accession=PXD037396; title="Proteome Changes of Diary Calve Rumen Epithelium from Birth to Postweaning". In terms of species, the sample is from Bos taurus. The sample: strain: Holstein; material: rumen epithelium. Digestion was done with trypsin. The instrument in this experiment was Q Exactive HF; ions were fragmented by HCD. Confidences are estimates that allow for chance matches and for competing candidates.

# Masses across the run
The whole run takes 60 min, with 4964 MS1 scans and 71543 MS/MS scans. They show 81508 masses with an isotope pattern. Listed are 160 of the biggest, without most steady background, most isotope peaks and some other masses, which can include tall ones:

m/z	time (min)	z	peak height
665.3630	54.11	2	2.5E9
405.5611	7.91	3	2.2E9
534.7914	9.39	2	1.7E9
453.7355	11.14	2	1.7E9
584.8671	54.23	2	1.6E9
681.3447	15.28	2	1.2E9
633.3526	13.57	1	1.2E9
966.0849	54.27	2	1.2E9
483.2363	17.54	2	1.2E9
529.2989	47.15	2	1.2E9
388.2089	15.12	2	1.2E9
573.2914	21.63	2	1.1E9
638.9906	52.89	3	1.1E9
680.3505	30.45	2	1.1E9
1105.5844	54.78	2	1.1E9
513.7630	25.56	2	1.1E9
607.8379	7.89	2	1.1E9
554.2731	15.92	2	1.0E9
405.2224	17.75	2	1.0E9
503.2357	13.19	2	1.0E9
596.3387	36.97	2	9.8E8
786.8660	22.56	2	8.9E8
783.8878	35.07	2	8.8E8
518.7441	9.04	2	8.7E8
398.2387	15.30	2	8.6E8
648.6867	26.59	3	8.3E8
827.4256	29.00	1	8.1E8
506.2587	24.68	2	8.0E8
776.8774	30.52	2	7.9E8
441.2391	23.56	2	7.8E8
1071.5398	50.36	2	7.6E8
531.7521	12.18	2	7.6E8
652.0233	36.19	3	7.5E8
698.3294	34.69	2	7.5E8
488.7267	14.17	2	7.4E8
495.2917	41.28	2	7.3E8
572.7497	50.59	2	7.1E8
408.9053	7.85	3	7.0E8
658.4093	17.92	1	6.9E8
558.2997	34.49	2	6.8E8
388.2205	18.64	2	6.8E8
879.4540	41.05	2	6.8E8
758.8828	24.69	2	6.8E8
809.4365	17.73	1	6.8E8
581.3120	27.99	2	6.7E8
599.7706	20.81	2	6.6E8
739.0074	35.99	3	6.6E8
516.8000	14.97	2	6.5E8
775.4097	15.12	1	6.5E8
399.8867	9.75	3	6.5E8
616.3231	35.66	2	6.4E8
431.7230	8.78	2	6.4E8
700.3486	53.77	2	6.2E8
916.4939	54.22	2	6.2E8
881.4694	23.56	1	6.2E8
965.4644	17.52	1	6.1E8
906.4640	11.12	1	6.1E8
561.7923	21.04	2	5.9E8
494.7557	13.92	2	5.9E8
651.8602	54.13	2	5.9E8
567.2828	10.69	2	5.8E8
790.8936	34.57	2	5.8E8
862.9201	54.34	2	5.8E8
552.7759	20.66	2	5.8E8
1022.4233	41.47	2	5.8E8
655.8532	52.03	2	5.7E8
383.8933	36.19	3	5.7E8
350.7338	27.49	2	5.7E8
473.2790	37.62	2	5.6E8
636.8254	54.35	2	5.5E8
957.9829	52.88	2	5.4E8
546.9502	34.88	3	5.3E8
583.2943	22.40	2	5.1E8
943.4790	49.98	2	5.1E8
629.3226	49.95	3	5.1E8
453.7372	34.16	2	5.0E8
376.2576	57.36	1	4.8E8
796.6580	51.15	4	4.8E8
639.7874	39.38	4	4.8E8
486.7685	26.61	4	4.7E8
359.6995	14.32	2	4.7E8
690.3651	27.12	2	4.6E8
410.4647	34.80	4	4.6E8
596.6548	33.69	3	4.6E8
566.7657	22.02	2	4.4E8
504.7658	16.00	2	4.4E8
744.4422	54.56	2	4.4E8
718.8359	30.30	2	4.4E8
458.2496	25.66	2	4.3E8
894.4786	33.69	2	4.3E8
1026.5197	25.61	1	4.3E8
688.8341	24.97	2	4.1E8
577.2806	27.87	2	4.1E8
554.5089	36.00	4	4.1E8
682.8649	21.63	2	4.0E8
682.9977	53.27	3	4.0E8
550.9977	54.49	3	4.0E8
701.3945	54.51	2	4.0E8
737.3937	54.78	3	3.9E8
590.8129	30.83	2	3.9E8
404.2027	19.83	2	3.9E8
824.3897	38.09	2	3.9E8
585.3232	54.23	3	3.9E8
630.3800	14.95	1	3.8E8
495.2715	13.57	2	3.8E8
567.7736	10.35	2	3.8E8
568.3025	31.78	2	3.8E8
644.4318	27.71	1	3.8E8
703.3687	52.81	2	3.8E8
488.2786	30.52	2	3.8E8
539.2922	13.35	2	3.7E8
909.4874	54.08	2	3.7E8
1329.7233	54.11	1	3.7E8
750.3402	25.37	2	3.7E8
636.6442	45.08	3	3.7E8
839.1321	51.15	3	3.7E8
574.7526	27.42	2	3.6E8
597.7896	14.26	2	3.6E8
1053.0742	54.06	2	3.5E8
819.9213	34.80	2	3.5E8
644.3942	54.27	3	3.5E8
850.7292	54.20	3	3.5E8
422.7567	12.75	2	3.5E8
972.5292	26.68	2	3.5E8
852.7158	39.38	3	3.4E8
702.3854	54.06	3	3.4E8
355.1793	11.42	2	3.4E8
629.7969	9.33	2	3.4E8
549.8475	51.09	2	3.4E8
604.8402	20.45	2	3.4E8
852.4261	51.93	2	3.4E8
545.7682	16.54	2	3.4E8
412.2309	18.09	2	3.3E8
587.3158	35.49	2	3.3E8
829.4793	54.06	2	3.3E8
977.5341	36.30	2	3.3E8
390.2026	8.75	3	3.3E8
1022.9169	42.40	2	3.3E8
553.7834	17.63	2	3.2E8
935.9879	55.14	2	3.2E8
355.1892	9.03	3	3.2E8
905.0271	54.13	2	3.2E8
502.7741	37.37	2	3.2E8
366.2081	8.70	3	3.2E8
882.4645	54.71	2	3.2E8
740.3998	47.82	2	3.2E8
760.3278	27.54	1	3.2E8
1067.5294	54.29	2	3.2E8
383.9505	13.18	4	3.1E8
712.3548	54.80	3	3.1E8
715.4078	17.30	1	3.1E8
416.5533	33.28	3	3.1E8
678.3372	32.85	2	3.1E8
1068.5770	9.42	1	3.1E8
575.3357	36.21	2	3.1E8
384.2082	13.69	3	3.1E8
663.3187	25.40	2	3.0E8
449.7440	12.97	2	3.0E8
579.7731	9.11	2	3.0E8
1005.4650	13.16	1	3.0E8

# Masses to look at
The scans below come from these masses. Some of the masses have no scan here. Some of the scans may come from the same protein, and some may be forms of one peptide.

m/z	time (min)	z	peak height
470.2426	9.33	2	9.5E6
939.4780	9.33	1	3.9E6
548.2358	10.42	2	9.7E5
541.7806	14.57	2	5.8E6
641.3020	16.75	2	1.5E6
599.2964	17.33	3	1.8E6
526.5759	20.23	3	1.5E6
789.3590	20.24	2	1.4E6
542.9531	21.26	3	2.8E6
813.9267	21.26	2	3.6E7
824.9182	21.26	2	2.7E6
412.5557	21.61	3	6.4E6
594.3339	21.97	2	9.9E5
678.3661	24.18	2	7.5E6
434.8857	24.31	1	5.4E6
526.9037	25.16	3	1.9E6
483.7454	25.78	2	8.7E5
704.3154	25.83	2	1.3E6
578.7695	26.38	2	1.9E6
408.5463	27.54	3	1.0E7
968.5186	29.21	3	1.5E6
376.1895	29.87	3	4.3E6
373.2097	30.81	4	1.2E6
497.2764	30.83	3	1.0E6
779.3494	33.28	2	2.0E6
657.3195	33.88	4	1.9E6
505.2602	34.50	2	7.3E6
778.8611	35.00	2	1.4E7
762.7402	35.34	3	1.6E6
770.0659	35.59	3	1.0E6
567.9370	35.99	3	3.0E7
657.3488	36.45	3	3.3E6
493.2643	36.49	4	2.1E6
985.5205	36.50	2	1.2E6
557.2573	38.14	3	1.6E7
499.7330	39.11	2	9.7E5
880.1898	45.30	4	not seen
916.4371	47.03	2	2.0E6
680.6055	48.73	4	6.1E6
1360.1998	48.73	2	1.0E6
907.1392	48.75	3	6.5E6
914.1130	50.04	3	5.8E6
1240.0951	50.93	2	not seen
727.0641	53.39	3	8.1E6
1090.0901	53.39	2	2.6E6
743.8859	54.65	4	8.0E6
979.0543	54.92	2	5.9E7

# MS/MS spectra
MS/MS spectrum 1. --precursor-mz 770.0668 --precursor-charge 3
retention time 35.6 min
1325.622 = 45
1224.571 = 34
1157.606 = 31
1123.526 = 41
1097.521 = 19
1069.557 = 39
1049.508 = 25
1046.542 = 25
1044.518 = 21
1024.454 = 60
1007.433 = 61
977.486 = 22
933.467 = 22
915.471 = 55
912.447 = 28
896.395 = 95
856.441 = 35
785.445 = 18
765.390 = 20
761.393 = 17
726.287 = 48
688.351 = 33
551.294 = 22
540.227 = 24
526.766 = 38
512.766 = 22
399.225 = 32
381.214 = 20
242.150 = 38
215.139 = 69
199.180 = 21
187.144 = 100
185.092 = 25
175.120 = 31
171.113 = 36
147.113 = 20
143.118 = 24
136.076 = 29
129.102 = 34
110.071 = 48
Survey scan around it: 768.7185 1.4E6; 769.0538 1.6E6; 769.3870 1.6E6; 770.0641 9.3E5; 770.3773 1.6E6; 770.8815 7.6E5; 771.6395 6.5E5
Suggested sequence: unknown

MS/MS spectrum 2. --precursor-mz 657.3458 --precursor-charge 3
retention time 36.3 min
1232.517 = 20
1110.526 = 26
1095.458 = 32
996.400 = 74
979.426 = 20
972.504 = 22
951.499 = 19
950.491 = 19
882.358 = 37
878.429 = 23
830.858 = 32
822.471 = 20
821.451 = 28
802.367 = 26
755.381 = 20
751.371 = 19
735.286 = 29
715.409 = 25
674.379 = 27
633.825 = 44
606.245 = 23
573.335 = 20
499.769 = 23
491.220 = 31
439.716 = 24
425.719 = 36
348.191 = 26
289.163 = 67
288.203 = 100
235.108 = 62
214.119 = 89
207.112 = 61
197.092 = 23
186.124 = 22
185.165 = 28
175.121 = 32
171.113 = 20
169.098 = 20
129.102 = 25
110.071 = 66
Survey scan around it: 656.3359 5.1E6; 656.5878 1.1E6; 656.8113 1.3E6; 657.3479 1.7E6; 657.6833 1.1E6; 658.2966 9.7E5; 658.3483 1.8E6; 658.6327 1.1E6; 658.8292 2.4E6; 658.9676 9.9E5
Suggested sequence: SFLLKDPETSHQLADLR, probability 0.90
From: Serine hydroxymethyltransferase, mitochondrial (SHMT2, Q3SZ20)
Assignments: 110.071 [imm(H)], 175.121 [y1], 207.112 [a2], 235.108 [b2], 288.203 [y2], 348.191 [b3], 633.825 [y11 2+], 715.409 [y6], 755.381 [y13 2+]
Looks chimeric with: TTC[+57.0215]EFTGDILR [z=2] - 573.335 [y5], 674.379 [y6], 821.451 [y7], 950.491 [y8], 1110.526 [y9]

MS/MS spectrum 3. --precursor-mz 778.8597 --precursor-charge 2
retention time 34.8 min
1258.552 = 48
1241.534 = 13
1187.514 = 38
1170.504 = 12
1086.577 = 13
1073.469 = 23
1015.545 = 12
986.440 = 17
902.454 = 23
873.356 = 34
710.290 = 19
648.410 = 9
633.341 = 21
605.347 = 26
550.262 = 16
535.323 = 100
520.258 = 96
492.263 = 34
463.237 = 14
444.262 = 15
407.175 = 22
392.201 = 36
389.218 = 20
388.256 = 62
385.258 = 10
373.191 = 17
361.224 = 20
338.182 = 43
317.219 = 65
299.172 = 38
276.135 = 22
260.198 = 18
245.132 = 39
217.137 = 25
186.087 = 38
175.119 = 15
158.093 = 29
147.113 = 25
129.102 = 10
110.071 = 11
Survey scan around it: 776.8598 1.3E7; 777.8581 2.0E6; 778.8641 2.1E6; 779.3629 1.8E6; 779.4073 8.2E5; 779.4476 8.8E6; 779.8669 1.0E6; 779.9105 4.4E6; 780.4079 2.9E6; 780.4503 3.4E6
Suggested sequence: NALANSLYC[+57.0215]PDYR, probability 0.99
From: Cytochrome b-c1 complex subunit 2, mitochondrial (UQCRC2, P23004)
Assignments: 158.093 [a2], 175.119 [y1], 186.087 [b2], 299.172 [b3], 338.182 [y2], 550.262 [y4], 710.290 [y5], 873.356 [y6], 986.440 [y7], 1073.469 [y8], 1187.514 [y9], 1241.534 [y10-NH3], 1258.552 [y10]

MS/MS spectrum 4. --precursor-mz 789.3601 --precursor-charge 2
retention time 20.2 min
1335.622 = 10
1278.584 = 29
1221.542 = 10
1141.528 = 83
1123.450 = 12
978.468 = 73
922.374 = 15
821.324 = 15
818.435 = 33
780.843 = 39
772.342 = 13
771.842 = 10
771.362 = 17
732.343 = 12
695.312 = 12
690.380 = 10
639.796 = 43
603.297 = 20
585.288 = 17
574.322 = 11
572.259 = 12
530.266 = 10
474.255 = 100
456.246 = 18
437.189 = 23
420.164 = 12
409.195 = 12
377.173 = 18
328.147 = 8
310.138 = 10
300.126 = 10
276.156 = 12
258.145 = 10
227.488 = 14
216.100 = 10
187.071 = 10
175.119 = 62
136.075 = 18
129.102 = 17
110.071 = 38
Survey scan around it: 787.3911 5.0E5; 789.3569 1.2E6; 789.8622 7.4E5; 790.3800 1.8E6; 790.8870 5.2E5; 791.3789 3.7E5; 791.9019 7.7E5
Suggested sequence: NGQHYC[+57.0215]GASLISDR, probability 0.99
From: Transmembrane protease serine (TMPRSS11BNL, A0A3Q1MRJ0)
Assignments: 110.071 [imm(H)], 136.075 [imm(Y)], 175.119 [y1], 216.100 [internal GAS], 300.126 [b3], 377.173 [y3], 409.195 [a4], 420.164 [b4-NH3], 437.189 [b4], 639.796 [y11 2+], 690.380 [y6], 695.312 [y12-NH3 2+], 732.343 [y13 2+], 780.843 [precursor-NH3 2+], 818.435 [y8], 978.468 [y9], 1141.528 [y10], 1278.584 [y11]

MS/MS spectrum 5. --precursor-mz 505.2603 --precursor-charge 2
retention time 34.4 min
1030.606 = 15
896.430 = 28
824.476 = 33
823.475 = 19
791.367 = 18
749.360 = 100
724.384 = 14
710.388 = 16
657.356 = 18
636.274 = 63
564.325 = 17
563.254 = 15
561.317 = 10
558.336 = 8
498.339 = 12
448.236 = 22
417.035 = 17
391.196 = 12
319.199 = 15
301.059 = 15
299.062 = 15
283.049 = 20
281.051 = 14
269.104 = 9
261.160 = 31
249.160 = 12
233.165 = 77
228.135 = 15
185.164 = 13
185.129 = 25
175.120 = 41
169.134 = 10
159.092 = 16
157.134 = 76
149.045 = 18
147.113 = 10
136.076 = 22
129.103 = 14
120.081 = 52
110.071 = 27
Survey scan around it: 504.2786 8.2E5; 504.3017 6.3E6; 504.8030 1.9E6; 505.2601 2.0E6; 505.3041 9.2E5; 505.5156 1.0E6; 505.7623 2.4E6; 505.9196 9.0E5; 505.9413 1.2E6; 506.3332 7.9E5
Suggested sequence: LFLSNMER, probability 0.98
From: Inositol-1-monophosphatase (IMPA2, A0ABI0NM26)
Assignments: 120.081 [imm(F)], 175.120 [y1], 233.165 [a2], 261.160 [b2], 636.274 [y5], 749.360 [y6], 896.430 [y7]

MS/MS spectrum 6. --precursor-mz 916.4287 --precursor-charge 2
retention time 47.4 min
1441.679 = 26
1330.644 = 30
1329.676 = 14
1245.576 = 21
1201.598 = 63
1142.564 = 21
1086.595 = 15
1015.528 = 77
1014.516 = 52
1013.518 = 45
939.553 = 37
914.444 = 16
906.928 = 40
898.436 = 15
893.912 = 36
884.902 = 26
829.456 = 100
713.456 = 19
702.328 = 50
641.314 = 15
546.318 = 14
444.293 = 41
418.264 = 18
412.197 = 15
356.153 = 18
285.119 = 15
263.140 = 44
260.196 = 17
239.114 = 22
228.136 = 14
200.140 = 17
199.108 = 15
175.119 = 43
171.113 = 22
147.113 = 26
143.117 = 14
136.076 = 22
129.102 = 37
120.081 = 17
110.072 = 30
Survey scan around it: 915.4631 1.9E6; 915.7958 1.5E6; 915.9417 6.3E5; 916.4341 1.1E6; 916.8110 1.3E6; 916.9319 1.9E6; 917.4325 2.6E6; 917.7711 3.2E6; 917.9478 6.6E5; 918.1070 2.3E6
Suggested sequence: GGSTAQEGEWPWQASLK, probability 0.99
From: Transmembrane protease serine (TMPRSS11BNL, A0A3Q1MRJ0)
Assignments: 129.102 [y1-H2O], 147.113 [y1], 260.196 [y2], 285.119 [b4-H2O], 356.153 [b5-H2O], 412.197 [internal PWQ], 418.264 [y4], 546.318 [y5], 829.456 [y7], 1015.528 [y8], 1201.598 [y10], 1330.644 [y11], 1441.679 [y12-NH3]

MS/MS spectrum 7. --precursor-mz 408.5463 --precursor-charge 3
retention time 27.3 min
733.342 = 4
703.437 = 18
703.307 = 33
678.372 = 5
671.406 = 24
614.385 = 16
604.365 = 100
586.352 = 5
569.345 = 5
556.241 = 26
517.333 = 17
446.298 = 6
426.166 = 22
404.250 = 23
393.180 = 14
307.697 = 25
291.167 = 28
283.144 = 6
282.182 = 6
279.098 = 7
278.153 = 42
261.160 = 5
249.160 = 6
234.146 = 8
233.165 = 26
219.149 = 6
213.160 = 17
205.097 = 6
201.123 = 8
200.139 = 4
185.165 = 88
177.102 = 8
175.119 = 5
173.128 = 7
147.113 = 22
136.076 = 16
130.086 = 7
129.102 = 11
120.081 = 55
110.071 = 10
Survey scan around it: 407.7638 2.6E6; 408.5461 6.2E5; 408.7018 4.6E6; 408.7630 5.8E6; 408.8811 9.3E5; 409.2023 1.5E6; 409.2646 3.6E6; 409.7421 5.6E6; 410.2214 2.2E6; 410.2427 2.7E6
Suggested sequence: YLLTAAHC[+57.0215]FK, probability 0.60
From: Transmembrane protease serine (TMPRSS11BNL, A0A3Q1MRJ0), if the peptide is right
Assignments: 110.071 [imm(H)], 120.081 [imm(F)], 129.102 [y1-H2O], 130.086 [y1-NH3], 136.076 [imm(Y)], 147.113 [y1], 249.160 [a2], 733.342 [y6]
Looks chimeric with: LVSLIGSK [z=2] - 213.160 [b2], 234.146 [y2], 291.167 [y3], 404.250 [y4], 517.333 [y5], 604.365 [y6], 703.437 [y7]

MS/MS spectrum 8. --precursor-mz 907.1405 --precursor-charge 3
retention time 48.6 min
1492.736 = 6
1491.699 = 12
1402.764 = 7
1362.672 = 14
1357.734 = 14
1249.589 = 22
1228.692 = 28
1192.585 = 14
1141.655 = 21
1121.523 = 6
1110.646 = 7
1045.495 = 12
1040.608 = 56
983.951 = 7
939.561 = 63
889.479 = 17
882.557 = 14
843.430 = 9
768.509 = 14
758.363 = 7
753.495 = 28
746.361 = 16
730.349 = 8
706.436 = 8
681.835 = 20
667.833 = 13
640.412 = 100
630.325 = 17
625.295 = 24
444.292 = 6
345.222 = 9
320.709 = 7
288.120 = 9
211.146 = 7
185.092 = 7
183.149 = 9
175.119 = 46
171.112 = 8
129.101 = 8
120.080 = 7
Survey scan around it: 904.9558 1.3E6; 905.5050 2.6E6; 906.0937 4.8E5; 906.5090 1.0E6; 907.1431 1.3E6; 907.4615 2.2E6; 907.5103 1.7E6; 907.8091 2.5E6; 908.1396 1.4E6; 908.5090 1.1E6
Suggested sequence: KTFSHELSDFGLESTTGEIPVVAVR, probability 0.99
From: Protein disulfide-isomerase A3 (PDIA3, P38657)
Assignments: 120.080 [imm(F)], 171.112 [internal GL], 175.119 [y1], 183.149 [internal IP-CO], 211.146 [internal IP], 288.120 [internal TGE], 320.709 [y6 2+], 345.222 [y3], 444.292 [y4], 625.295 [b11 2+], 640.412 [y6], 681.835 [b12 2+], 730.349 [b6], 746.361 [b13 2+], 753.495 [y7], 843.430 [b7], 939.561 [y9], 983.951 [b18 2+], 1040.608 [y10], 1045.495 [b9], 1141.655 [y11], 1228.692 [y12], 1249.589 [b11], 1357.734 [y13], 1362.672 [b12], 1491.699 [b13]

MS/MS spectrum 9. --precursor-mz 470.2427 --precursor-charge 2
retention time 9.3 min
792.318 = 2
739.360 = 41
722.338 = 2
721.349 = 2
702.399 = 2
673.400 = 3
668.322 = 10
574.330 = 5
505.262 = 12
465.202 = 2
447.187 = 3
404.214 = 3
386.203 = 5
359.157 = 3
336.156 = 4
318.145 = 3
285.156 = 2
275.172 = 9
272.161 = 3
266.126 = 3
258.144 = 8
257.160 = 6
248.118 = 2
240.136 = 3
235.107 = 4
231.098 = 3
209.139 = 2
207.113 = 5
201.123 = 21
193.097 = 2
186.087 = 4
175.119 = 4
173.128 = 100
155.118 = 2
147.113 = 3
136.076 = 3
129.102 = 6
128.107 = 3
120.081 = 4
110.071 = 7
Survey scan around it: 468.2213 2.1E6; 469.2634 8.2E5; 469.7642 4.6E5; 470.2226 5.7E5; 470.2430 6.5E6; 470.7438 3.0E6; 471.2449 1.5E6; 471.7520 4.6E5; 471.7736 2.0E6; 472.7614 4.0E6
Suggested sequence: TVAYTEQK, probability 0.99
From: Protein disulfide-isomerase A3 (PDIA3, P38657)
Assignments: 129.102 [y1-H2O], 136.076 [imm(Y)], 147.113 [y1], 173.128 [a2], 201.123 [b2], 207.113 [internal AY-CO], 231.098 [internal TE], 235.107 [internal AY], 257.160 [y2-H2O], 258.144 [y2-NH3], 272.161 [b3], 275.172 [y2], 318.145 [internal AYT-H2O], 336.156 [internal AYT], 359.157 [internal TEQ], 386.203 [y3-H2O], 404.214 [y3], 465.202 [internal AYTE], 505.262 [y4], 668.322 [y5], 721.349 [y6-H2O], 722.338 [y6-NH3], 739.360 [y6]

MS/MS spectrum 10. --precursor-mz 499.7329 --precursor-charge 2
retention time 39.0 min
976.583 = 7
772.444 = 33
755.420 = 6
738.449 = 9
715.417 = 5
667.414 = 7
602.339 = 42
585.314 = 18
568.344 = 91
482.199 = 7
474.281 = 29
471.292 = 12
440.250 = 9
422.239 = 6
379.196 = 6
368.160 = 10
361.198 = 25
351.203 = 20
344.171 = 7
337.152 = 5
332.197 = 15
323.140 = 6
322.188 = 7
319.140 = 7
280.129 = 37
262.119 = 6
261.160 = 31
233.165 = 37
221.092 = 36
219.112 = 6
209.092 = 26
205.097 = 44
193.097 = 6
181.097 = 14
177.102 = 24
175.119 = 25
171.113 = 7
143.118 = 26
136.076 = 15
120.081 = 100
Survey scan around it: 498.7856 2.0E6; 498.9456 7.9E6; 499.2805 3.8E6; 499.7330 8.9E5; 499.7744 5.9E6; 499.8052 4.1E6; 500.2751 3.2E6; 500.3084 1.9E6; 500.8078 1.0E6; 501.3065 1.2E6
Suggested sequence: GFLEDDFR, probability 0.90
From: Serine hydroxymethyltransferase, mitochondrial (SHMT2, Q3SZ20)
Assignments: 120.081 [imm(F)], 175.119 [y1], 177.102 [a2], 205.097 [b2], 322.188 [y2]
Looks chimeric with: LFAVPPNLK [z=2] - 261.160 [b2], 332.197 [b3], 471.292 [y4], 568.344 [y5], 667.414 [y6], 738.449 [y7]

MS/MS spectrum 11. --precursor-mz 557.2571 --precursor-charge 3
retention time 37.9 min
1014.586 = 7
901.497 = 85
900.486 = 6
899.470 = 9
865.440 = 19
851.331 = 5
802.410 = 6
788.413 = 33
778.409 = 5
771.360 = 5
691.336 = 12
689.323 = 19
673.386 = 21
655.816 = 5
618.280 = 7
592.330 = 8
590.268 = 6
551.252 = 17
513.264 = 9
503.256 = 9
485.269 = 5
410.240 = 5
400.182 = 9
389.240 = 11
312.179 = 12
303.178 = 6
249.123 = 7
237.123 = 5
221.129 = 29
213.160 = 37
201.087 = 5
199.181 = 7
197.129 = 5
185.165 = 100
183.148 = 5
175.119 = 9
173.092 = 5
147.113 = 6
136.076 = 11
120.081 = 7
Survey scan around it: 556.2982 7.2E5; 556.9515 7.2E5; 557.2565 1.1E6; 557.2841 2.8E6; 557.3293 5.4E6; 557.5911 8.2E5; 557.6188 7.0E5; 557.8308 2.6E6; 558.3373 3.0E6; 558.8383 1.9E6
Suggested sequence: none found
A peptide near this m/z would explain some peaks: VILDGNILEK [z=2] - 147.113 [y1], 213.160 [b2], 389.240 [y3], 673.386 [y6], 788.413 [y7], 901.497 [y8], 1014.586 [y9]

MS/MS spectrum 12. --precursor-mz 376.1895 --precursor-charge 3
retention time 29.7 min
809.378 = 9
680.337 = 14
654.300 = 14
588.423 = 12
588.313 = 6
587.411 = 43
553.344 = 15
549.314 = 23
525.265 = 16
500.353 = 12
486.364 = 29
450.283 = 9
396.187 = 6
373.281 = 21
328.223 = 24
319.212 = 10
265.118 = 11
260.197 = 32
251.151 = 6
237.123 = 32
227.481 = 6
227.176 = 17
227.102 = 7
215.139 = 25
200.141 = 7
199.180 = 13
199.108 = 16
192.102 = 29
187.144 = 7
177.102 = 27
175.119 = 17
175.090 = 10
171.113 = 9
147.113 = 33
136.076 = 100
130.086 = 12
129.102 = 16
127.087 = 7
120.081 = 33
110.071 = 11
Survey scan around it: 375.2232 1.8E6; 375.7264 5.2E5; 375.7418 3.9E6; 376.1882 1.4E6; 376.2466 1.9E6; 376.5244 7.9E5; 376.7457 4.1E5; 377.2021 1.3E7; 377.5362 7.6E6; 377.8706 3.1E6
Suggested sequence: GFLEDDFRK, probability 0.99
From: Serine hydroxymethyltransferase, mitochondrial (SHMT2, Q3SZ20)
Assignments: 120.081 [imm(F)], 129.102 [y1-H2O], 130.086 [y1-NH3], 147.113 [y1], 177.102 [a2], 396.187 [y6-H2O 2+], 450.283 [y3], 680.337 [y5], 809.378 [y6]

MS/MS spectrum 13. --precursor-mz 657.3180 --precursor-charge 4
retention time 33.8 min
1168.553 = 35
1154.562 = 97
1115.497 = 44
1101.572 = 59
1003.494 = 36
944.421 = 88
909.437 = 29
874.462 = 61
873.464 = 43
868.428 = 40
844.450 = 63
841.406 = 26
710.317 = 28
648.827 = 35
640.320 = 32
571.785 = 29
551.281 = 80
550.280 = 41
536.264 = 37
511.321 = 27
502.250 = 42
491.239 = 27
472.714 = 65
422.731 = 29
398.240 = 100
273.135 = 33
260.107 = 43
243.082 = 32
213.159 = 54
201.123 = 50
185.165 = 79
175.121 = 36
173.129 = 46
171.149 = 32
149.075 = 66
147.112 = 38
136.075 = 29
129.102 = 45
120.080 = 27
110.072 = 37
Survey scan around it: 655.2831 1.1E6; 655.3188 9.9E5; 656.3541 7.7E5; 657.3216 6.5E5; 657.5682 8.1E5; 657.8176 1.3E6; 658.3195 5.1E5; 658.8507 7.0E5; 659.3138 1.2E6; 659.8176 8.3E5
Suggested sequence: MQPQQHPSPVAEAAPLPHC[+57.0215]PMFR, probability 0.90
From: EPS8 like 1 (EPS8L1, A0ABI0P7P4)
Assignments: 110.072 [imm(H)], 120.080 [imm(F)], 175.121 [y1], 243.082 [b2-NH3], 260.107 [b2], 472.714 [y7 2+], 491.239 [internal PQQH], 550.280 [y4], 640.320 [y11-NH3 2+], 648.827 [y11 2+], 710.317 [y5], 944.421 [y7], 1154.562 [y9]

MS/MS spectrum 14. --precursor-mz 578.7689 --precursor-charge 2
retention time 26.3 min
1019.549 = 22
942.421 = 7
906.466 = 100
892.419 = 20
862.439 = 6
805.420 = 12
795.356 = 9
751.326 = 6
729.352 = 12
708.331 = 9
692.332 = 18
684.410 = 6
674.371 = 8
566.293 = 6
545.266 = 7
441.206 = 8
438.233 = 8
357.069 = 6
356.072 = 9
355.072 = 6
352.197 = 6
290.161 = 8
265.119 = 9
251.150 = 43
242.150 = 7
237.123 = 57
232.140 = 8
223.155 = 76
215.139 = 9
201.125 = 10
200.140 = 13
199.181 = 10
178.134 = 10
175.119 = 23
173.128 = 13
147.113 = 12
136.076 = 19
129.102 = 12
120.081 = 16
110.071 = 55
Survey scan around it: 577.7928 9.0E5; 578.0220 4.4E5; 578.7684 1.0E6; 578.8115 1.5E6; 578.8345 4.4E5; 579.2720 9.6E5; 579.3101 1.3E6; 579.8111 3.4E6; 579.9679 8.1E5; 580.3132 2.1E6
Suggested sequence: TYYYQGSFK, probability 0.99
From: Transmembrane protease serine (TMPRSS11BNL, A0A3Q1MRJ0)
Assignments: 120.081 [imm(F)], 129.102 [y1-H2O], 136.076 [imm(Y)], 147.113 [y1], 237.123 [a2], 265.119 [b2], 438.233 [y4], 566.293 [y5], 729.352 [y6], 892.419 [y7]

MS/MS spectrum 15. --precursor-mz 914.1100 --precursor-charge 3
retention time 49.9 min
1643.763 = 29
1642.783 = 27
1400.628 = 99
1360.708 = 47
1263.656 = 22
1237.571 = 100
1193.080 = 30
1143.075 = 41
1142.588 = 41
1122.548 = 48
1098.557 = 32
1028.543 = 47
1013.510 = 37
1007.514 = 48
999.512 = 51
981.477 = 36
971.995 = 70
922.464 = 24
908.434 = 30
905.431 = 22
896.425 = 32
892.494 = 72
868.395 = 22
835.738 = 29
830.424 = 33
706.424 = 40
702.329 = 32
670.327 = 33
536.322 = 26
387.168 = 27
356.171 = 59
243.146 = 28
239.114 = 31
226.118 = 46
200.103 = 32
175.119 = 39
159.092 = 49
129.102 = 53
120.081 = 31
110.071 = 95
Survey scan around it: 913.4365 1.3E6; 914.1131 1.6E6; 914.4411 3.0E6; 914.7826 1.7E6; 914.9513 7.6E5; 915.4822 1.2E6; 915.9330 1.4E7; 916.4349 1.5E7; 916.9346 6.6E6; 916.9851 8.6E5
Suggested sequence: FAHTNVESLVNKYDDDGEGITLFR, probability 0.90
From: Protein disulfide-isomerase A3 (PDIA3, P38657)
Assignments: 110.071 [imm(H)], 120.081 [imm(F)], 175.119 [y1], 239.114 [internal HT], 243.146 [internal NK], 356.171 [b3], 536.322 [y4], 670.327 [b6], 706.424 [y6], 868.395 [b8-H2O], 892.494 [y8], 908.434 [precursor-NH3 3+], 981.477 [b9-H2O], 1007.514 [y9], 1098.557 [b10], 1122.548 [y10], 1193.080 [y21 2+], 1237.571 [y11], 1400.628 [y12], 1642.783 [y14]

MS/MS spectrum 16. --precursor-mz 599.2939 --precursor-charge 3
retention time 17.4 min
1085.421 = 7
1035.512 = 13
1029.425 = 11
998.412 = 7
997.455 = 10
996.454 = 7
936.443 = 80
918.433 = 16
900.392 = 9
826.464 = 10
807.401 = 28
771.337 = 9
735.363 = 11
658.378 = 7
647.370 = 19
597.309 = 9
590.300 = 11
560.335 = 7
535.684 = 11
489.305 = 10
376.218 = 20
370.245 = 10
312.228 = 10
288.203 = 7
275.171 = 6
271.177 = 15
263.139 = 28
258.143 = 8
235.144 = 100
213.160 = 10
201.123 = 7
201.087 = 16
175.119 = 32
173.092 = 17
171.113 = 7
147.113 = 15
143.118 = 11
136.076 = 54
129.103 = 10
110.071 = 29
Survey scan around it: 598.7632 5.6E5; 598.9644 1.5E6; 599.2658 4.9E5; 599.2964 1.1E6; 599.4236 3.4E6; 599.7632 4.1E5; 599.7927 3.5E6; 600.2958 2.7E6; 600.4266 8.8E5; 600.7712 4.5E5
Suggested sequence: not identified

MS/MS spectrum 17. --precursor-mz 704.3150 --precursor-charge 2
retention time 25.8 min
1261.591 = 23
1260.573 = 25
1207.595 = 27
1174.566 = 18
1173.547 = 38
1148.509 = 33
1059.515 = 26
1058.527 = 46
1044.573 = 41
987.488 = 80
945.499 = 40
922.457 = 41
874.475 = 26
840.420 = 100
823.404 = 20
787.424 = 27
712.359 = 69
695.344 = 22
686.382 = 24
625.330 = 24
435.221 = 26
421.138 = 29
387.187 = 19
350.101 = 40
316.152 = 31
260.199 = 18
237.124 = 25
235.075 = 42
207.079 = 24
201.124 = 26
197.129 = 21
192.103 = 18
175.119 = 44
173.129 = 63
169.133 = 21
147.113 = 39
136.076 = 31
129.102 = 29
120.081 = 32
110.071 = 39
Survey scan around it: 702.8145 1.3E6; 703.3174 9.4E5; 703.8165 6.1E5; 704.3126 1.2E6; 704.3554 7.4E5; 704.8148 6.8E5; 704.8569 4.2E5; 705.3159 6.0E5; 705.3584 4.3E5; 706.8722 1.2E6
Suggested sequence: M[+15.9949]SDAFQSSSIYR, probability 0.99
From: Transmembrane protease serine (TMPRSS11BNL, A0A3Q1MRJ0)
Assignments: 120.081 [imm(F)], 136.076 [imm(Y)], 173.129 [internal SI-CO], 175.119 [y1], 201.124 [internal SI], 207.079 [a2], 235.075 [b2], 350.101 [b3], 421.138 [b4], 625.330 [y5], 712.359 [y6], 840.420 [y7], 987.488 [y8], 1058.527 [y9], 1173.547 [y10], 1260.573 [y11]

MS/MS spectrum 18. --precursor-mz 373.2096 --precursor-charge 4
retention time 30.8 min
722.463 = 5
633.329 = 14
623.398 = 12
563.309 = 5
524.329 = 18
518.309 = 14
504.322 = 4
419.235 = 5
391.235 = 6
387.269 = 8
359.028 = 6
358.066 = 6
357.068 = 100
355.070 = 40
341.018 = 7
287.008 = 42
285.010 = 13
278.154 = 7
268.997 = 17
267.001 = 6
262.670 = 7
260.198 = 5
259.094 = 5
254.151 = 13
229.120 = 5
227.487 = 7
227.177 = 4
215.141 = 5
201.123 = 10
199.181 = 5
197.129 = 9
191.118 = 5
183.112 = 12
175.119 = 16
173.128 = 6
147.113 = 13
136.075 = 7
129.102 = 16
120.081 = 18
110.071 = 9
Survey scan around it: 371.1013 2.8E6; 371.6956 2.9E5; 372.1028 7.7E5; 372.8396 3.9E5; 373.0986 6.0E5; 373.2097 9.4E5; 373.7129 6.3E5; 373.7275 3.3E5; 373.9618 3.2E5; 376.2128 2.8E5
Suggested sequence: AFKEEYVVHLVR, probability 0.90
From: Large ribosomal subunit protein mL39 (MRPL39, A0A3Q1M488)
Assignments: 110.071 [imm(H)], 120.081 [imm(F)], 136.075 [imm(Y)], 175.119 [y1], 191.118 [a2], 254.151 [y4-NH3 2+], 262.670 [y4 2+], 387.269 [y3], 524.329 [y4], 563.309 [y9-H2O 2+], 623.398 [y5], 722.463 [y6]

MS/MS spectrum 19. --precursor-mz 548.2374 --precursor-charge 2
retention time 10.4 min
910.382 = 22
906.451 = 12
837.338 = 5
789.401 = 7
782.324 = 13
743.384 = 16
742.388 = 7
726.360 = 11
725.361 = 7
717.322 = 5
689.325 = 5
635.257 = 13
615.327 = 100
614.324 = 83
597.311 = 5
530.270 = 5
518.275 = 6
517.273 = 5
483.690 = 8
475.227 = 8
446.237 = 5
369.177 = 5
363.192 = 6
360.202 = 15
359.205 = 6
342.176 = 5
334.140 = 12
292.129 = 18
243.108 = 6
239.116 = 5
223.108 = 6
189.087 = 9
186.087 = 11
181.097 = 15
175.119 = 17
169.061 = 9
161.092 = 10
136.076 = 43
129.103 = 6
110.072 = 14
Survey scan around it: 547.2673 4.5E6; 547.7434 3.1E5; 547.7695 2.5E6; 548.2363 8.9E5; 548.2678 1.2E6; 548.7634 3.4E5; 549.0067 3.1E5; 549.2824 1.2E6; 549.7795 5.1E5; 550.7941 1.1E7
Suggested sequence: GQGAFC[+57.0215]N[+0.9840]GQR, probability 0.99
From: Inositol-1-monophosphatase (IMPA2, A0ABI0NM26)
Assignments: 169.061 [b2-NH3], 175.119 [y1], 186.087 [b2], 243.108 [b3], 360.202 [y3], 475.227 [y4], 635.257 [y5], 782.324 [y6], 910.382 [y8]

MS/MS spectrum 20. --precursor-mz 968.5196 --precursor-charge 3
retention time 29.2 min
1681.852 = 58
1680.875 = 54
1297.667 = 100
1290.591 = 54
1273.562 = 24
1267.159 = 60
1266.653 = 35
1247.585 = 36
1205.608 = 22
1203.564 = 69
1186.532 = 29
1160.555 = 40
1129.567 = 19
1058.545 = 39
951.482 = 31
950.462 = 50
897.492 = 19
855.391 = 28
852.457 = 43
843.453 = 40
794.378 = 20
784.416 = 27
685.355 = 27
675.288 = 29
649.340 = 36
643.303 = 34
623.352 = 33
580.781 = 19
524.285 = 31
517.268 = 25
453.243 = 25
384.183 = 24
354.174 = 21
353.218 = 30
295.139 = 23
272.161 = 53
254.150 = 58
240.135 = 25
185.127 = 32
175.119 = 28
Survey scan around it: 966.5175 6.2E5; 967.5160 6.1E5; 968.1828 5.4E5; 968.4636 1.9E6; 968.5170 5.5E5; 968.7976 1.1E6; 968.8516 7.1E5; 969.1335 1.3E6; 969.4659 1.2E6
Suggested sequence: unassigned

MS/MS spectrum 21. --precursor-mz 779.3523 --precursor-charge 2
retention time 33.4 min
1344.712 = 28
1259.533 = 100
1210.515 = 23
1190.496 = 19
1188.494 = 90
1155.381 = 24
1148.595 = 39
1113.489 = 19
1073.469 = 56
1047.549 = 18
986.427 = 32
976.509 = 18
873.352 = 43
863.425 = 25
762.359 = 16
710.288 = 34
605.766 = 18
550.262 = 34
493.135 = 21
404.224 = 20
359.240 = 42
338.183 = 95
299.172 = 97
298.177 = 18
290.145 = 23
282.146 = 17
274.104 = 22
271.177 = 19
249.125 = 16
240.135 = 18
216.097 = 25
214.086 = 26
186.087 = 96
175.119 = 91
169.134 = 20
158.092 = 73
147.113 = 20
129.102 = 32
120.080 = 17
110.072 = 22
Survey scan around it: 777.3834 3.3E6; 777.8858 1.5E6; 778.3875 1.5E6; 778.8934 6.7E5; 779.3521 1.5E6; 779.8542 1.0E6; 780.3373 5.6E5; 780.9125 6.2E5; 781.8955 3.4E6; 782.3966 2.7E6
Relative to scan 3, this peptide measures about 0.99 Da heavier. The peaks in common include scan 3's b3, y1, y2, y4, y5, y6, y7 and y8. Moved by the same mass: that scan's y9 to 1188.494, y10 to 1259.533.
Suggested sequence: NALAN[+0.9840]SLYC[+57.0215]PDYR, probability 0.99
From: Cytochrome b-c1 complex subunit 2, mitochondrial (UQCRC2, P23004)
Assignments: 158.092 [a2], 175.119 [y1], 186.087 [b2], 271.177 [a3], 274.104 [internal AN[+0.9840]S], 282.146 [b3-NH3], 299.172 [b3], 338.183 [y2], 550.262 [y4], 710.288 [y5], 873.352 [y6], 986.427 [y7], 1073.469 [y8], 1188.494 [y9], 1259.533 [y10]

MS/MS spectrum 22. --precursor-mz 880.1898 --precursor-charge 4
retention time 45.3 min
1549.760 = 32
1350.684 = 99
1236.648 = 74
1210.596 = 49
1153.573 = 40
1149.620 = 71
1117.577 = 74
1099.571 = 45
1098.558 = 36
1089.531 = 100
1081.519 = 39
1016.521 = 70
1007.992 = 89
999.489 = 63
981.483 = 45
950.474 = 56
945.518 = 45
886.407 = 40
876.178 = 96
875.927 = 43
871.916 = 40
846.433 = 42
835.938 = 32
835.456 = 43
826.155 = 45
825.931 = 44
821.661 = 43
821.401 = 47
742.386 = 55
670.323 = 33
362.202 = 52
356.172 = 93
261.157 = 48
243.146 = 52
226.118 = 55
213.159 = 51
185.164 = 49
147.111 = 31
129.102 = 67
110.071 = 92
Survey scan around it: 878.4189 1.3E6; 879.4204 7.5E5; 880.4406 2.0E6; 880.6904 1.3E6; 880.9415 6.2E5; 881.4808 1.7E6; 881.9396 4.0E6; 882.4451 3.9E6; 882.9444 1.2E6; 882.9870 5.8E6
Compared with scan 15, the neutral mass is about 777.42 Da heavier. The peaks in common include scan 15's b3, b6 and b10.
Suggested sequence: FAHTNVESLVNKYDDDGEGITLFRPSHLTNK, probability 0.90
From: Protein disulfide-isomerase A3 (PDIA3, P38657)
Assignments: 110.071 [imm(H)], 129.102 [y1-H2O], 147.111 [y1], 185.164 [internal LV-CO], 213.159 [internal LV], 243.146 [y2-H2O], 261.157 [y2], 356.172 [b3], 362.202 [y3], 670.323 [b6], 835.456 [y15 2+], 875.927 [precursor-NH3 4+], 876.178 [precursor-NH3 4+ M+1], 886.407 [b8], 950.474 [y17 2+], 981.483 [b9-H2O], 999.489 [b9], 1007.992 [y18 2+], 1081.519 [b10-NH3], 1089.531 [y19 2+], 1098.558 [b10], 1153.573 [y20 2+], 1210.596 [y21 2+]

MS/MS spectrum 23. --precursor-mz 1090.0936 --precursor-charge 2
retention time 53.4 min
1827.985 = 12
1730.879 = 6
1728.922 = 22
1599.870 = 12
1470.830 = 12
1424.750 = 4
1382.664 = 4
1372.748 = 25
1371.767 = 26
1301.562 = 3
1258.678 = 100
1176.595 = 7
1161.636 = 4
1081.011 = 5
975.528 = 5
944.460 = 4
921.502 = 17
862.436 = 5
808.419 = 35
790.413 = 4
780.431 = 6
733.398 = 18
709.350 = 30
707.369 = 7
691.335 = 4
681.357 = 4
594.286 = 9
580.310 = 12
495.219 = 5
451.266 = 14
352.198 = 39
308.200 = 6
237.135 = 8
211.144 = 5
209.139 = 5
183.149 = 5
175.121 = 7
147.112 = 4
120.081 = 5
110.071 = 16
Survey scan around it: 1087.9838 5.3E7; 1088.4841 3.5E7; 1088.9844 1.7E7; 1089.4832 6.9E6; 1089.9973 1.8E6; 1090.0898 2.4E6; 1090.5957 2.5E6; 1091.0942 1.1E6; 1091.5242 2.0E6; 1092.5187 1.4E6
Suggested sequence: TLHVEEVIPSVIEPSFGLGR, probability 0.99
From: Glycine--tRNA ligase (GARS1, A5D7A2)
Assignments: 110.071 [imm(H)], 120.081 [imm(F)], 175.121 [y1], 183.149 [internal IP-CO], 209.139 [internal HV-CO], 211.144 [internal IP], 237.135 [internal HV], 352.198 [b3], 451.266 [b4], 495.219 [internal HVEE], 580.310 [b5], 681.357 [a6], 691.335 [b6-H2O], 709.350 [b6], 733.398 [y7], 790.413 [b7-H2O], 808.419 [b7], 862.436 [y8], 921.502 [b8], 975.528 [y9], 1161.636 [y11], 1258.678 [y12], 1371.767 [y13], 1470.830 [y14], 1599.870 [y15], 1728.922 [y16], 1827.985 [y17]

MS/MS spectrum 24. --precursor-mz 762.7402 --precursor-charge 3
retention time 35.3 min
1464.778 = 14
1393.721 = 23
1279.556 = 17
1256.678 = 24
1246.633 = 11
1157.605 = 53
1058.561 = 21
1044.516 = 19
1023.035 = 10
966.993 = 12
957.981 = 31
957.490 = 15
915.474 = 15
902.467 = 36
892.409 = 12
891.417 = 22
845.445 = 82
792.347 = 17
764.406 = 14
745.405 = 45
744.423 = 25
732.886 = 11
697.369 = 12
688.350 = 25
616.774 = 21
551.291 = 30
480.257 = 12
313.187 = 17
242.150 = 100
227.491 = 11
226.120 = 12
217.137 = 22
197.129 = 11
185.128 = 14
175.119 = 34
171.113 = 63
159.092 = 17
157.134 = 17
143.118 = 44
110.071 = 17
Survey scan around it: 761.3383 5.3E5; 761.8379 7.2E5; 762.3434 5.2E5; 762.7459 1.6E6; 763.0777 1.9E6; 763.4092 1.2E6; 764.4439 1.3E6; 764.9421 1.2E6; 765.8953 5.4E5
Suggested sequence: AVALQNPQAHVIENLHAAAYR, probability 0.99
From: Cytochrome b-c1 complex subunit 2, mitochondrial (UQCRC2, P23004)
Assignments: 110.071 [imm(H)], 143.118 [a2], 157.134 [internal AL-CO], 171.113 [b2], 175.119 [y1], 185.128 [internal AL], 226.120 [internal PQ], 242.150 [b3], 313.187 [internal ALQ], 480.257 [y4], 551.291 [y5], 688.350 [y6], 697.369 [y12 2+], 732.886 [y13 2+], 845.445 [y15 2+], 902.467 [y16 2+], 915.474 [y8], 957.490 [y17-H2O 2+], 957.981 [y17-NH3 2+], 1023.035 [y18 2+], 1044.516 [y9], 1058.561 [y19 2+], 1157.605 [y10], 1256.678 [y11], 1393.721 [y12], 1464.778 [y13]

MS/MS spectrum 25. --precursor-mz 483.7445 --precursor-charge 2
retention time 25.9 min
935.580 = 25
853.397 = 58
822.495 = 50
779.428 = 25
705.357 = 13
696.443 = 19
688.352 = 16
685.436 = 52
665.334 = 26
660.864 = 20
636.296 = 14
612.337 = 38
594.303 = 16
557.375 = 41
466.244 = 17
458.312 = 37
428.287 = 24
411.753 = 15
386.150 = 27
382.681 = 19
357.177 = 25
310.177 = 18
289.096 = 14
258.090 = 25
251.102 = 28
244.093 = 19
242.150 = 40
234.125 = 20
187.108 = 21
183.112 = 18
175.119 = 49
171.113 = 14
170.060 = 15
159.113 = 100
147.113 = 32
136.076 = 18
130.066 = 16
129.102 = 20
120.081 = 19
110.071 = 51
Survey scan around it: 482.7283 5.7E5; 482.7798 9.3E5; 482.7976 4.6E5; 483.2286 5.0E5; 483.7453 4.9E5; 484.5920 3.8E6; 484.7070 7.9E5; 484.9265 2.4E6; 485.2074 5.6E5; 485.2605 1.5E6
Suggested sequence: IGMAQFGSR, probability 0.99
From: Collagen alpha-5(VI) chain (COL6A5, A0A3Q1LXW3)
Assignments: 120.081 [imm(F)], 171.113 [b2], 175.119 [y1], 466.244 [y4], 594.303 [y5], 665.334 [y6], 853.397 [y8]
Looks chimeric with: MPC[+57.0215]QLHQVIVAR [z=3] - 458.312 [y4], 557.375 [y5], 685.436 [y6], 822.495 [y7], 935.580 [y8]

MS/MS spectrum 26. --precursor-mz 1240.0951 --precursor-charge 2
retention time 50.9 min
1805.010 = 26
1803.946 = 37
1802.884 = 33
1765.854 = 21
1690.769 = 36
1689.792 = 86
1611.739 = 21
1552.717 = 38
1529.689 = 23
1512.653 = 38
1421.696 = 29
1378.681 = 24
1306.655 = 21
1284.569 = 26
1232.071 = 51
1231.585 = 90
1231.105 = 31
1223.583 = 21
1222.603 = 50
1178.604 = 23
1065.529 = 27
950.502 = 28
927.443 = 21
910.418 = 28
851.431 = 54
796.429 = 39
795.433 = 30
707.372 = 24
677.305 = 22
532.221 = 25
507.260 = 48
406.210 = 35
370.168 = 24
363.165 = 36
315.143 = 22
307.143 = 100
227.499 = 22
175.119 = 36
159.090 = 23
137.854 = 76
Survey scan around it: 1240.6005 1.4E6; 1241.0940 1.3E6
Suggested sequence: QAYWQIHMDQLDVGSSLTVC[+57.0215]K, probability 0.99
From: Cathepsin D (CTSD, P80209)
Assignments: 159.090 [imm(W)], 307.143 [y2], 315.143 [internal WQ], 363.165 [b3], 406.210 [y3], 507.260 [y4], 532.221 [b4-NH3], 677.305 [b5], 707.372 [y6], 851.431 [y8], 910.418 [b7-NH3], 927.443 [b7], 950.502 [y9], 1065.529 [y10], 1178.604 [y11], 1231.105 [precursor-H2O 2+], 1231.585 [precursor-NH3 2+], 1284.569 [b10-NH3], 1306.655 [y12], 1421.696 [y13], 1512.653 [b12-NH3], 1529.689 [b12], 1552.717 [y14], 1611.739 [b13-NH3], 1689.792 [y15], 1802.884 [y16]

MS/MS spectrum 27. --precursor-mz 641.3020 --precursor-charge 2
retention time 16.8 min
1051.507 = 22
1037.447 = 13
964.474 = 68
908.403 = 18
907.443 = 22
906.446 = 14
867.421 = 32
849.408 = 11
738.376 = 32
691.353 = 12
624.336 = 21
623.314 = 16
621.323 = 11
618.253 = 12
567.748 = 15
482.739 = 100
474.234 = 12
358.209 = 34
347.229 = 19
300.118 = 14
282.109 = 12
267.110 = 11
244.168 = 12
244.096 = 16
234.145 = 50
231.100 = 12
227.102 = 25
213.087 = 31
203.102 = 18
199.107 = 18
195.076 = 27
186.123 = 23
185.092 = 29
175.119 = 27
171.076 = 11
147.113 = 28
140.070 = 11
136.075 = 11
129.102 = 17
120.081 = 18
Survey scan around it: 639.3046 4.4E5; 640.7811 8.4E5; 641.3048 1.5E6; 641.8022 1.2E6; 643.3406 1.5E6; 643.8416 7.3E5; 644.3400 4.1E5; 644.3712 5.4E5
Suggested sequence: ETSPENNYLSK, probability 0.99
From: Transmembrane protease serine (TMPRSS11BNL, A0A3Q1MRJ0)
Assignments: 129.102 [y1-H2O], 136.075 [imm(Y)], 147.113 [y1], 185.092 [internal SP], 199.107 [internal PE-CO], 203.102 [a2], 213.087 [b2-H2O], 227.102 [internal PE], 231.100 [b2], 234.145 [y2], 300.118 [b3-H2O], 347.229 [y3], 482.739 [y8 2+], 618.253 [internal PENNY], 624.336 [y5], 738.376 [y6], 849.408 [y7-H2O], 867.421 [y7], 964.474 [y8], 1051.507 [y9]

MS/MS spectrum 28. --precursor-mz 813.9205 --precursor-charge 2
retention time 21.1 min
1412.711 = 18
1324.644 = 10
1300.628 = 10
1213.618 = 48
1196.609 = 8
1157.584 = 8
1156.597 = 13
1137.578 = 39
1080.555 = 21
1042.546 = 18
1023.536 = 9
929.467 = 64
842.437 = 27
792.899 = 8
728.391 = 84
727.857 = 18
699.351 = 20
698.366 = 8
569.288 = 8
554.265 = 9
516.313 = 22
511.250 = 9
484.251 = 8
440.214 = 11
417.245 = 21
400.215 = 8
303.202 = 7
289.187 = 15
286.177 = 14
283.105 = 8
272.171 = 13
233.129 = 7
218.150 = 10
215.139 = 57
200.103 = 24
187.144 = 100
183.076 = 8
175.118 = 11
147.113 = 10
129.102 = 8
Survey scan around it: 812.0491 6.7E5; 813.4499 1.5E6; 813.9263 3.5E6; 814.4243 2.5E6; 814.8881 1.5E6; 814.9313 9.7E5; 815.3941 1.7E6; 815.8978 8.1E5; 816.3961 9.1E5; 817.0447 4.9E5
Suggested sequence: TIAQGNLSNPDVQAAK, probability 0.99
From: Cytochrome b-c1 complex subunit 2, mitochondrial (UQCRC2, P23004)
Assignments: 129.102 [y1-H2O], 147.113 [y1], 187.144 [a2], 200.103 [internal AQ], 215.139 [b2], 218.150 [y2], 286.177 [b3], 289.187 [y3], 400.215 [y4-NH3], 417.245 [y4], 440.214 [internal PDVQ], 511.250 [internal PDVQA], 516.313 [y5], 728.391 [y7], 842.437 [y8], 929.467 [y9], 1042.546 [y10], 1156.597 [y11], 1213.618 [y12], 1324.644 [y13-NH3], 1412.711 [y14]

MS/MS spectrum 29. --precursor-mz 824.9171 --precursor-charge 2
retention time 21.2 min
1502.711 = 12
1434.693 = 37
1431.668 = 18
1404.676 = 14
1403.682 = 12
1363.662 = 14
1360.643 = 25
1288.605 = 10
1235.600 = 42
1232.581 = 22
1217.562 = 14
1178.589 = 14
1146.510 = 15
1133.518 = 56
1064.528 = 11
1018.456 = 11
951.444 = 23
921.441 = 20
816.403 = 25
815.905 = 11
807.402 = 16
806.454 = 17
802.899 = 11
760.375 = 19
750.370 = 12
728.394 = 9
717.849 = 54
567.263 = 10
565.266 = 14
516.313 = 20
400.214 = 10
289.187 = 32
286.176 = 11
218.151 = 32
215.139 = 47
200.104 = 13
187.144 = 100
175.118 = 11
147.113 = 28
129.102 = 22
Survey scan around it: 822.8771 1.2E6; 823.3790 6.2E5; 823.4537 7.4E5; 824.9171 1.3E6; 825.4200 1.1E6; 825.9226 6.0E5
Suggested sequence: not identified

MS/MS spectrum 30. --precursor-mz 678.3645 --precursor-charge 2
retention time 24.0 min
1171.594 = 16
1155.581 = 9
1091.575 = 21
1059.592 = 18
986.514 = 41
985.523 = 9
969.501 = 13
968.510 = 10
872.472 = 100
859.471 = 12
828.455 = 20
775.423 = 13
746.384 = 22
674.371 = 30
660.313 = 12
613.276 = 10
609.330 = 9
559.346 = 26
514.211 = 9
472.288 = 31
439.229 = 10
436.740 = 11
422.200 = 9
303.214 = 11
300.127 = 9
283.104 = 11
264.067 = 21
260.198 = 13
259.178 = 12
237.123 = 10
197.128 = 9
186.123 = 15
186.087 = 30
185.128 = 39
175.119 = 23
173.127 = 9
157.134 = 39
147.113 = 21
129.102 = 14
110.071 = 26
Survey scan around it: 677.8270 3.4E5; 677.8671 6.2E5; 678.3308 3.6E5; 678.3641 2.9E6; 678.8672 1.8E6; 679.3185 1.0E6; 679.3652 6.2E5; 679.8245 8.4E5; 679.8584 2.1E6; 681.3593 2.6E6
Suggested sequence: ALGQNKSHTPFR, probability 0.90
From: Kinesin-like protein KIF2B (KIF2B, A6H750)
Assignments: 110.071 [imm(H)], 157.134 [a2], 175.119 [y1], 185.128 [b2], 186.087 [internal GQ], 300.127 [internal GQN], 436.740 [y7 2+], 872.472 [y7], 968.510 [y8-H2O], 986.514 [y8], 1171.594 [y10]

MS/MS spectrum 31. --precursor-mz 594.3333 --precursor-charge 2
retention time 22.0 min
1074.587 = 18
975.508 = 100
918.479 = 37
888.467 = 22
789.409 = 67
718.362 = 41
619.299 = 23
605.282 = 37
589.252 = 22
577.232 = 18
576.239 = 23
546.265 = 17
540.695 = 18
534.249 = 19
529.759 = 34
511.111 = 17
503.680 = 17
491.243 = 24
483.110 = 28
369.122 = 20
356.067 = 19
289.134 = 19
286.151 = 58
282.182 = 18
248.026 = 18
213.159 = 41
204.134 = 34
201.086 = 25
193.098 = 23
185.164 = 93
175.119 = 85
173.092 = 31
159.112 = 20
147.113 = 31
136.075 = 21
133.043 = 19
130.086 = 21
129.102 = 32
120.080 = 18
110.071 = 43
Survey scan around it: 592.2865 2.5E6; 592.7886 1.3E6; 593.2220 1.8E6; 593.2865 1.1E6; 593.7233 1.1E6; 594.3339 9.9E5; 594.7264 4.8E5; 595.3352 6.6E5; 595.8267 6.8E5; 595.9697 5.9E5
Suggested sequence: IVSVGIQGASEK, probability 0.99
From: Collagen alpha-5(VI) chain (COL6A5, A0A3Q1LXW3)
Assignments: 129.102 [y1-H2O], 130.086 [y1-NH3], 147.113 [y1], 185.164 [a2], 213.159 [b2], 282.182 [b3-H2O], 491.243 [y5], 619.299 [y6], 789.409 [y8], 888.467 [y9], 975.508 [y10], 1074.587 [y11]

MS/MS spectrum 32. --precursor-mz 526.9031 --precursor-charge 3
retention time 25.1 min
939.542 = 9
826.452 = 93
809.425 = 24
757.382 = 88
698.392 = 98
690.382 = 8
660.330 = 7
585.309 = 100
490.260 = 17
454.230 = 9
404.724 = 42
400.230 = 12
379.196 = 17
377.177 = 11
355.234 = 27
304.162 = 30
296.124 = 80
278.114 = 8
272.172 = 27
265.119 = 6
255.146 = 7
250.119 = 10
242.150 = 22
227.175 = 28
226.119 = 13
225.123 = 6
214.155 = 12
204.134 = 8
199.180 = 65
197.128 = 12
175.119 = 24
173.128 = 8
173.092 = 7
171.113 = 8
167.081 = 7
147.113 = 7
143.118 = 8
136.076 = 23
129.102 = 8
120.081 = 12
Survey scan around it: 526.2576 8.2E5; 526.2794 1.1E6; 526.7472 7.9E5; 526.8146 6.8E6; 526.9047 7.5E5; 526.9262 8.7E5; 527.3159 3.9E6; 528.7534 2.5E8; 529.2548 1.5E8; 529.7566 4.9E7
Against scan 4, this peptide measures about 0.98 Da heavier. Shared peaks include scan 4's y1, y3 and y6.
Suggested sequence: N[+0.9840]GQHYC[+57.0215]GASLISDR, probability 0.65
From: Transmembrane protease serine (TMPRSS11BNL, A0A3Q1MRJ0), if the peptide is right
Assignments: 136.076 [imm(Y)], 175.119 [y1], 377.177 [y3], 490.260 [y4], 690.382 [y6]

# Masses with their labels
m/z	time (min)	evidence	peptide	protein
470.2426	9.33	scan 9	TVAYTEQK	PDIA3
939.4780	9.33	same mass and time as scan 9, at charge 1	TVAYTEQK	PDIA3
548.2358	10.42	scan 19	GQGAFC[+57.0215]N[+0.9840]GQR	IMPA2
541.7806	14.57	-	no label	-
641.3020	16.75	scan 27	ETSPENNYLSK	TMPRSS11BNL
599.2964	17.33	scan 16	no label	-
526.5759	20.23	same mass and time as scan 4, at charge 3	NGQHYC[+57.0215]GASLISDR	TMPRSS11BNL
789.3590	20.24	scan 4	NGQHYC[+57.0215]GASLISDR	TMPRSS11BNL
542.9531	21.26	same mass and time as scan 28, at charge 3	TIAQGNLSNPDVQAAK	UQCRC2
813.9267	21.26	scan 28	TIAQGNLSNPDVQAAK	UQCRC2
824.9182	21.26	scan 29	no label	-
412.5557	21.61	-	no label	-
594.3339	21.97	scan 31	IVSVGIQGASEK	COL6A5
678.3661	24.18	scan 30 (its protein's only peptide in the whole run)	ALGQNKSHTPFR	KIF2B (rests on one peptide)
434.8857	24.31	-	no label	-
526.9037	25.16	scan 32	N[+0.9840]GQHYC[+57.0215]GASLISDR (uncertain)	TMPRSS11BNL, if the peptide is right
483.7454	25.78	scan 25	IGMAQFGSR	COL6A5
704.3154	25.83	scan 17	M[+15.9949]SDAFQSSSIYR	TMPRSS11BNL
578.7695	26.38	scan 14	TYYYQGSFK	TMPRSS11BNL
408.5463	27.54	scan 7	YLLTAAHC[+57.0215]FK (uncertain)	TMPRSS11BNL, if the peptide is right
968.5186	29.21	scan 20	no label	-
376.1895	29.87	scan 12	GFLEDDFRK	SHMT2
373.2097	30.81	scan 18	AFKEEYVVHLVR	MRPL39
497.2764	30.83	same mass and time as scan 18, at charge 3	AFKEEYVVHLVR	MRPL39
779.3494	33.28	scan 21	NALAN[+0.9840]SLYC[+57.0215]PDYR	UQCRC2
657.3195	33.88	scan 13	MQPQQHPSPVAEAAPLPHC[+57.0215]PMFR	EPS8L1
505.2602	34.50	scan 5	LFLSNMER	IMPA2
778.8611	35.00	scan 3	NALANSLYC[+57.0215]PDYR	UQCRC2
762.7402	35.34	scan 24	AVALQNPQAHVIENLHAAAYR	UQCRC2
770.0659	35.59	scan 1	no label	-
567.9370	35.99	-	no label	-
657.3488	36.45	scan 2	SFLLKDPETSHQLADLR	SHMT2
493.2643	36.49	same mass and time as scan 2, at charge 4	SFLLKDPETSHQLADLR	SHMT2
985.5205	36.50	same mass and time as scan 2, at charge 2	SFLLKDPETSHQLADLR	SHMT2
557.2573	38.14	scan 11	no label	-
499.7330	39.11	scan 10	GFLEDDFR	SHMT2
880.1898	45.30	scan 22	FAHTNVESLVNKYDDDGEGITLFRPSHLTNK	PDIA3
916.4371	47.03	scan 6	GGSTAQEGEWPWQASLK	TMPRSS11BNL
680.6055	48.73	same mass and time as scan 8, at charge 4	KTFSHELSDFGLESTTGEIPVVAVR	PDIA3
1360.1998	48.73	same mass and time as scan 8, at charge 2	KTFSHELSDFGLESTTGEIPVVAVR	PDIA3
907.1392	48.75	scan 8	KTFSHELSDFGLESTTGEIPVVAVR	PDIA3
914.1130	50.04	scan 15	FAHTNVESLVNKYDDDGEGITLFR	PDIA3
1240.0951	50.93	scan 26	QAYWQIHMDQLDVGSSLTVC[+57.0215]K	CTSD
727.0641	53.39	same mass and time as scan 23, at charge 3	TLHVEEVIPSVIEPSFGLGR	GARS1
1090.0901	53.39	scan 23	TLHVEEVIPSVIEPSFGLGR	GARS1
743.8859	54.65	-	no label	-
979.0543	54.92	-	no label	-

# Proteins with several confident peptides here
- Scans 2, 10 and 12: 3 peptides of Serine hydroxymethyltransferase, mitochondrial (SHMT2, Q3SZ20). These scans cover residues 435-443 and 470-486 of its 504 residues.
- Scans 3, 21, 24 and 28: 3 peptides of Cytochrome b-c1 complex subunit 2, mitochondrial (UQCRC2, P23004). These scans cover residues 163-196 and 360-375 of its 453 residues.
- Scans 4, 6, 14, 17 and 27: 5 peptides of Transmembrane protease serine (TMPRSS11BNL, A0A3Q1MRJ0). These scans cover residues 45-53, 66-76, 82-93, 187-203 and 205-218 of its 416 residues. Scans 7 and 32 may belong here too.
- Scans 5 and 19: 2 peptides of Inositol-1-monophosphatase (IMPA2, A0ABI0NM26). These scans cover residues 147-156 and 185-192 of its 288 residues.
- Scans 8, 9, 15 and 22: 4 peptides of Protein disulfide-isomerase A3 (PDIA3, P38657). These scans cover residues 184-214, 219-226 and 305-329 of its 505 residues.
- Scans 25 and 31: 2 peptides of Collagen alpha-5(VI) chain (COL6A5, A0A3Q1LXW3). These scans cover residues 161-172 and 1041-1049 of its 2606 residues.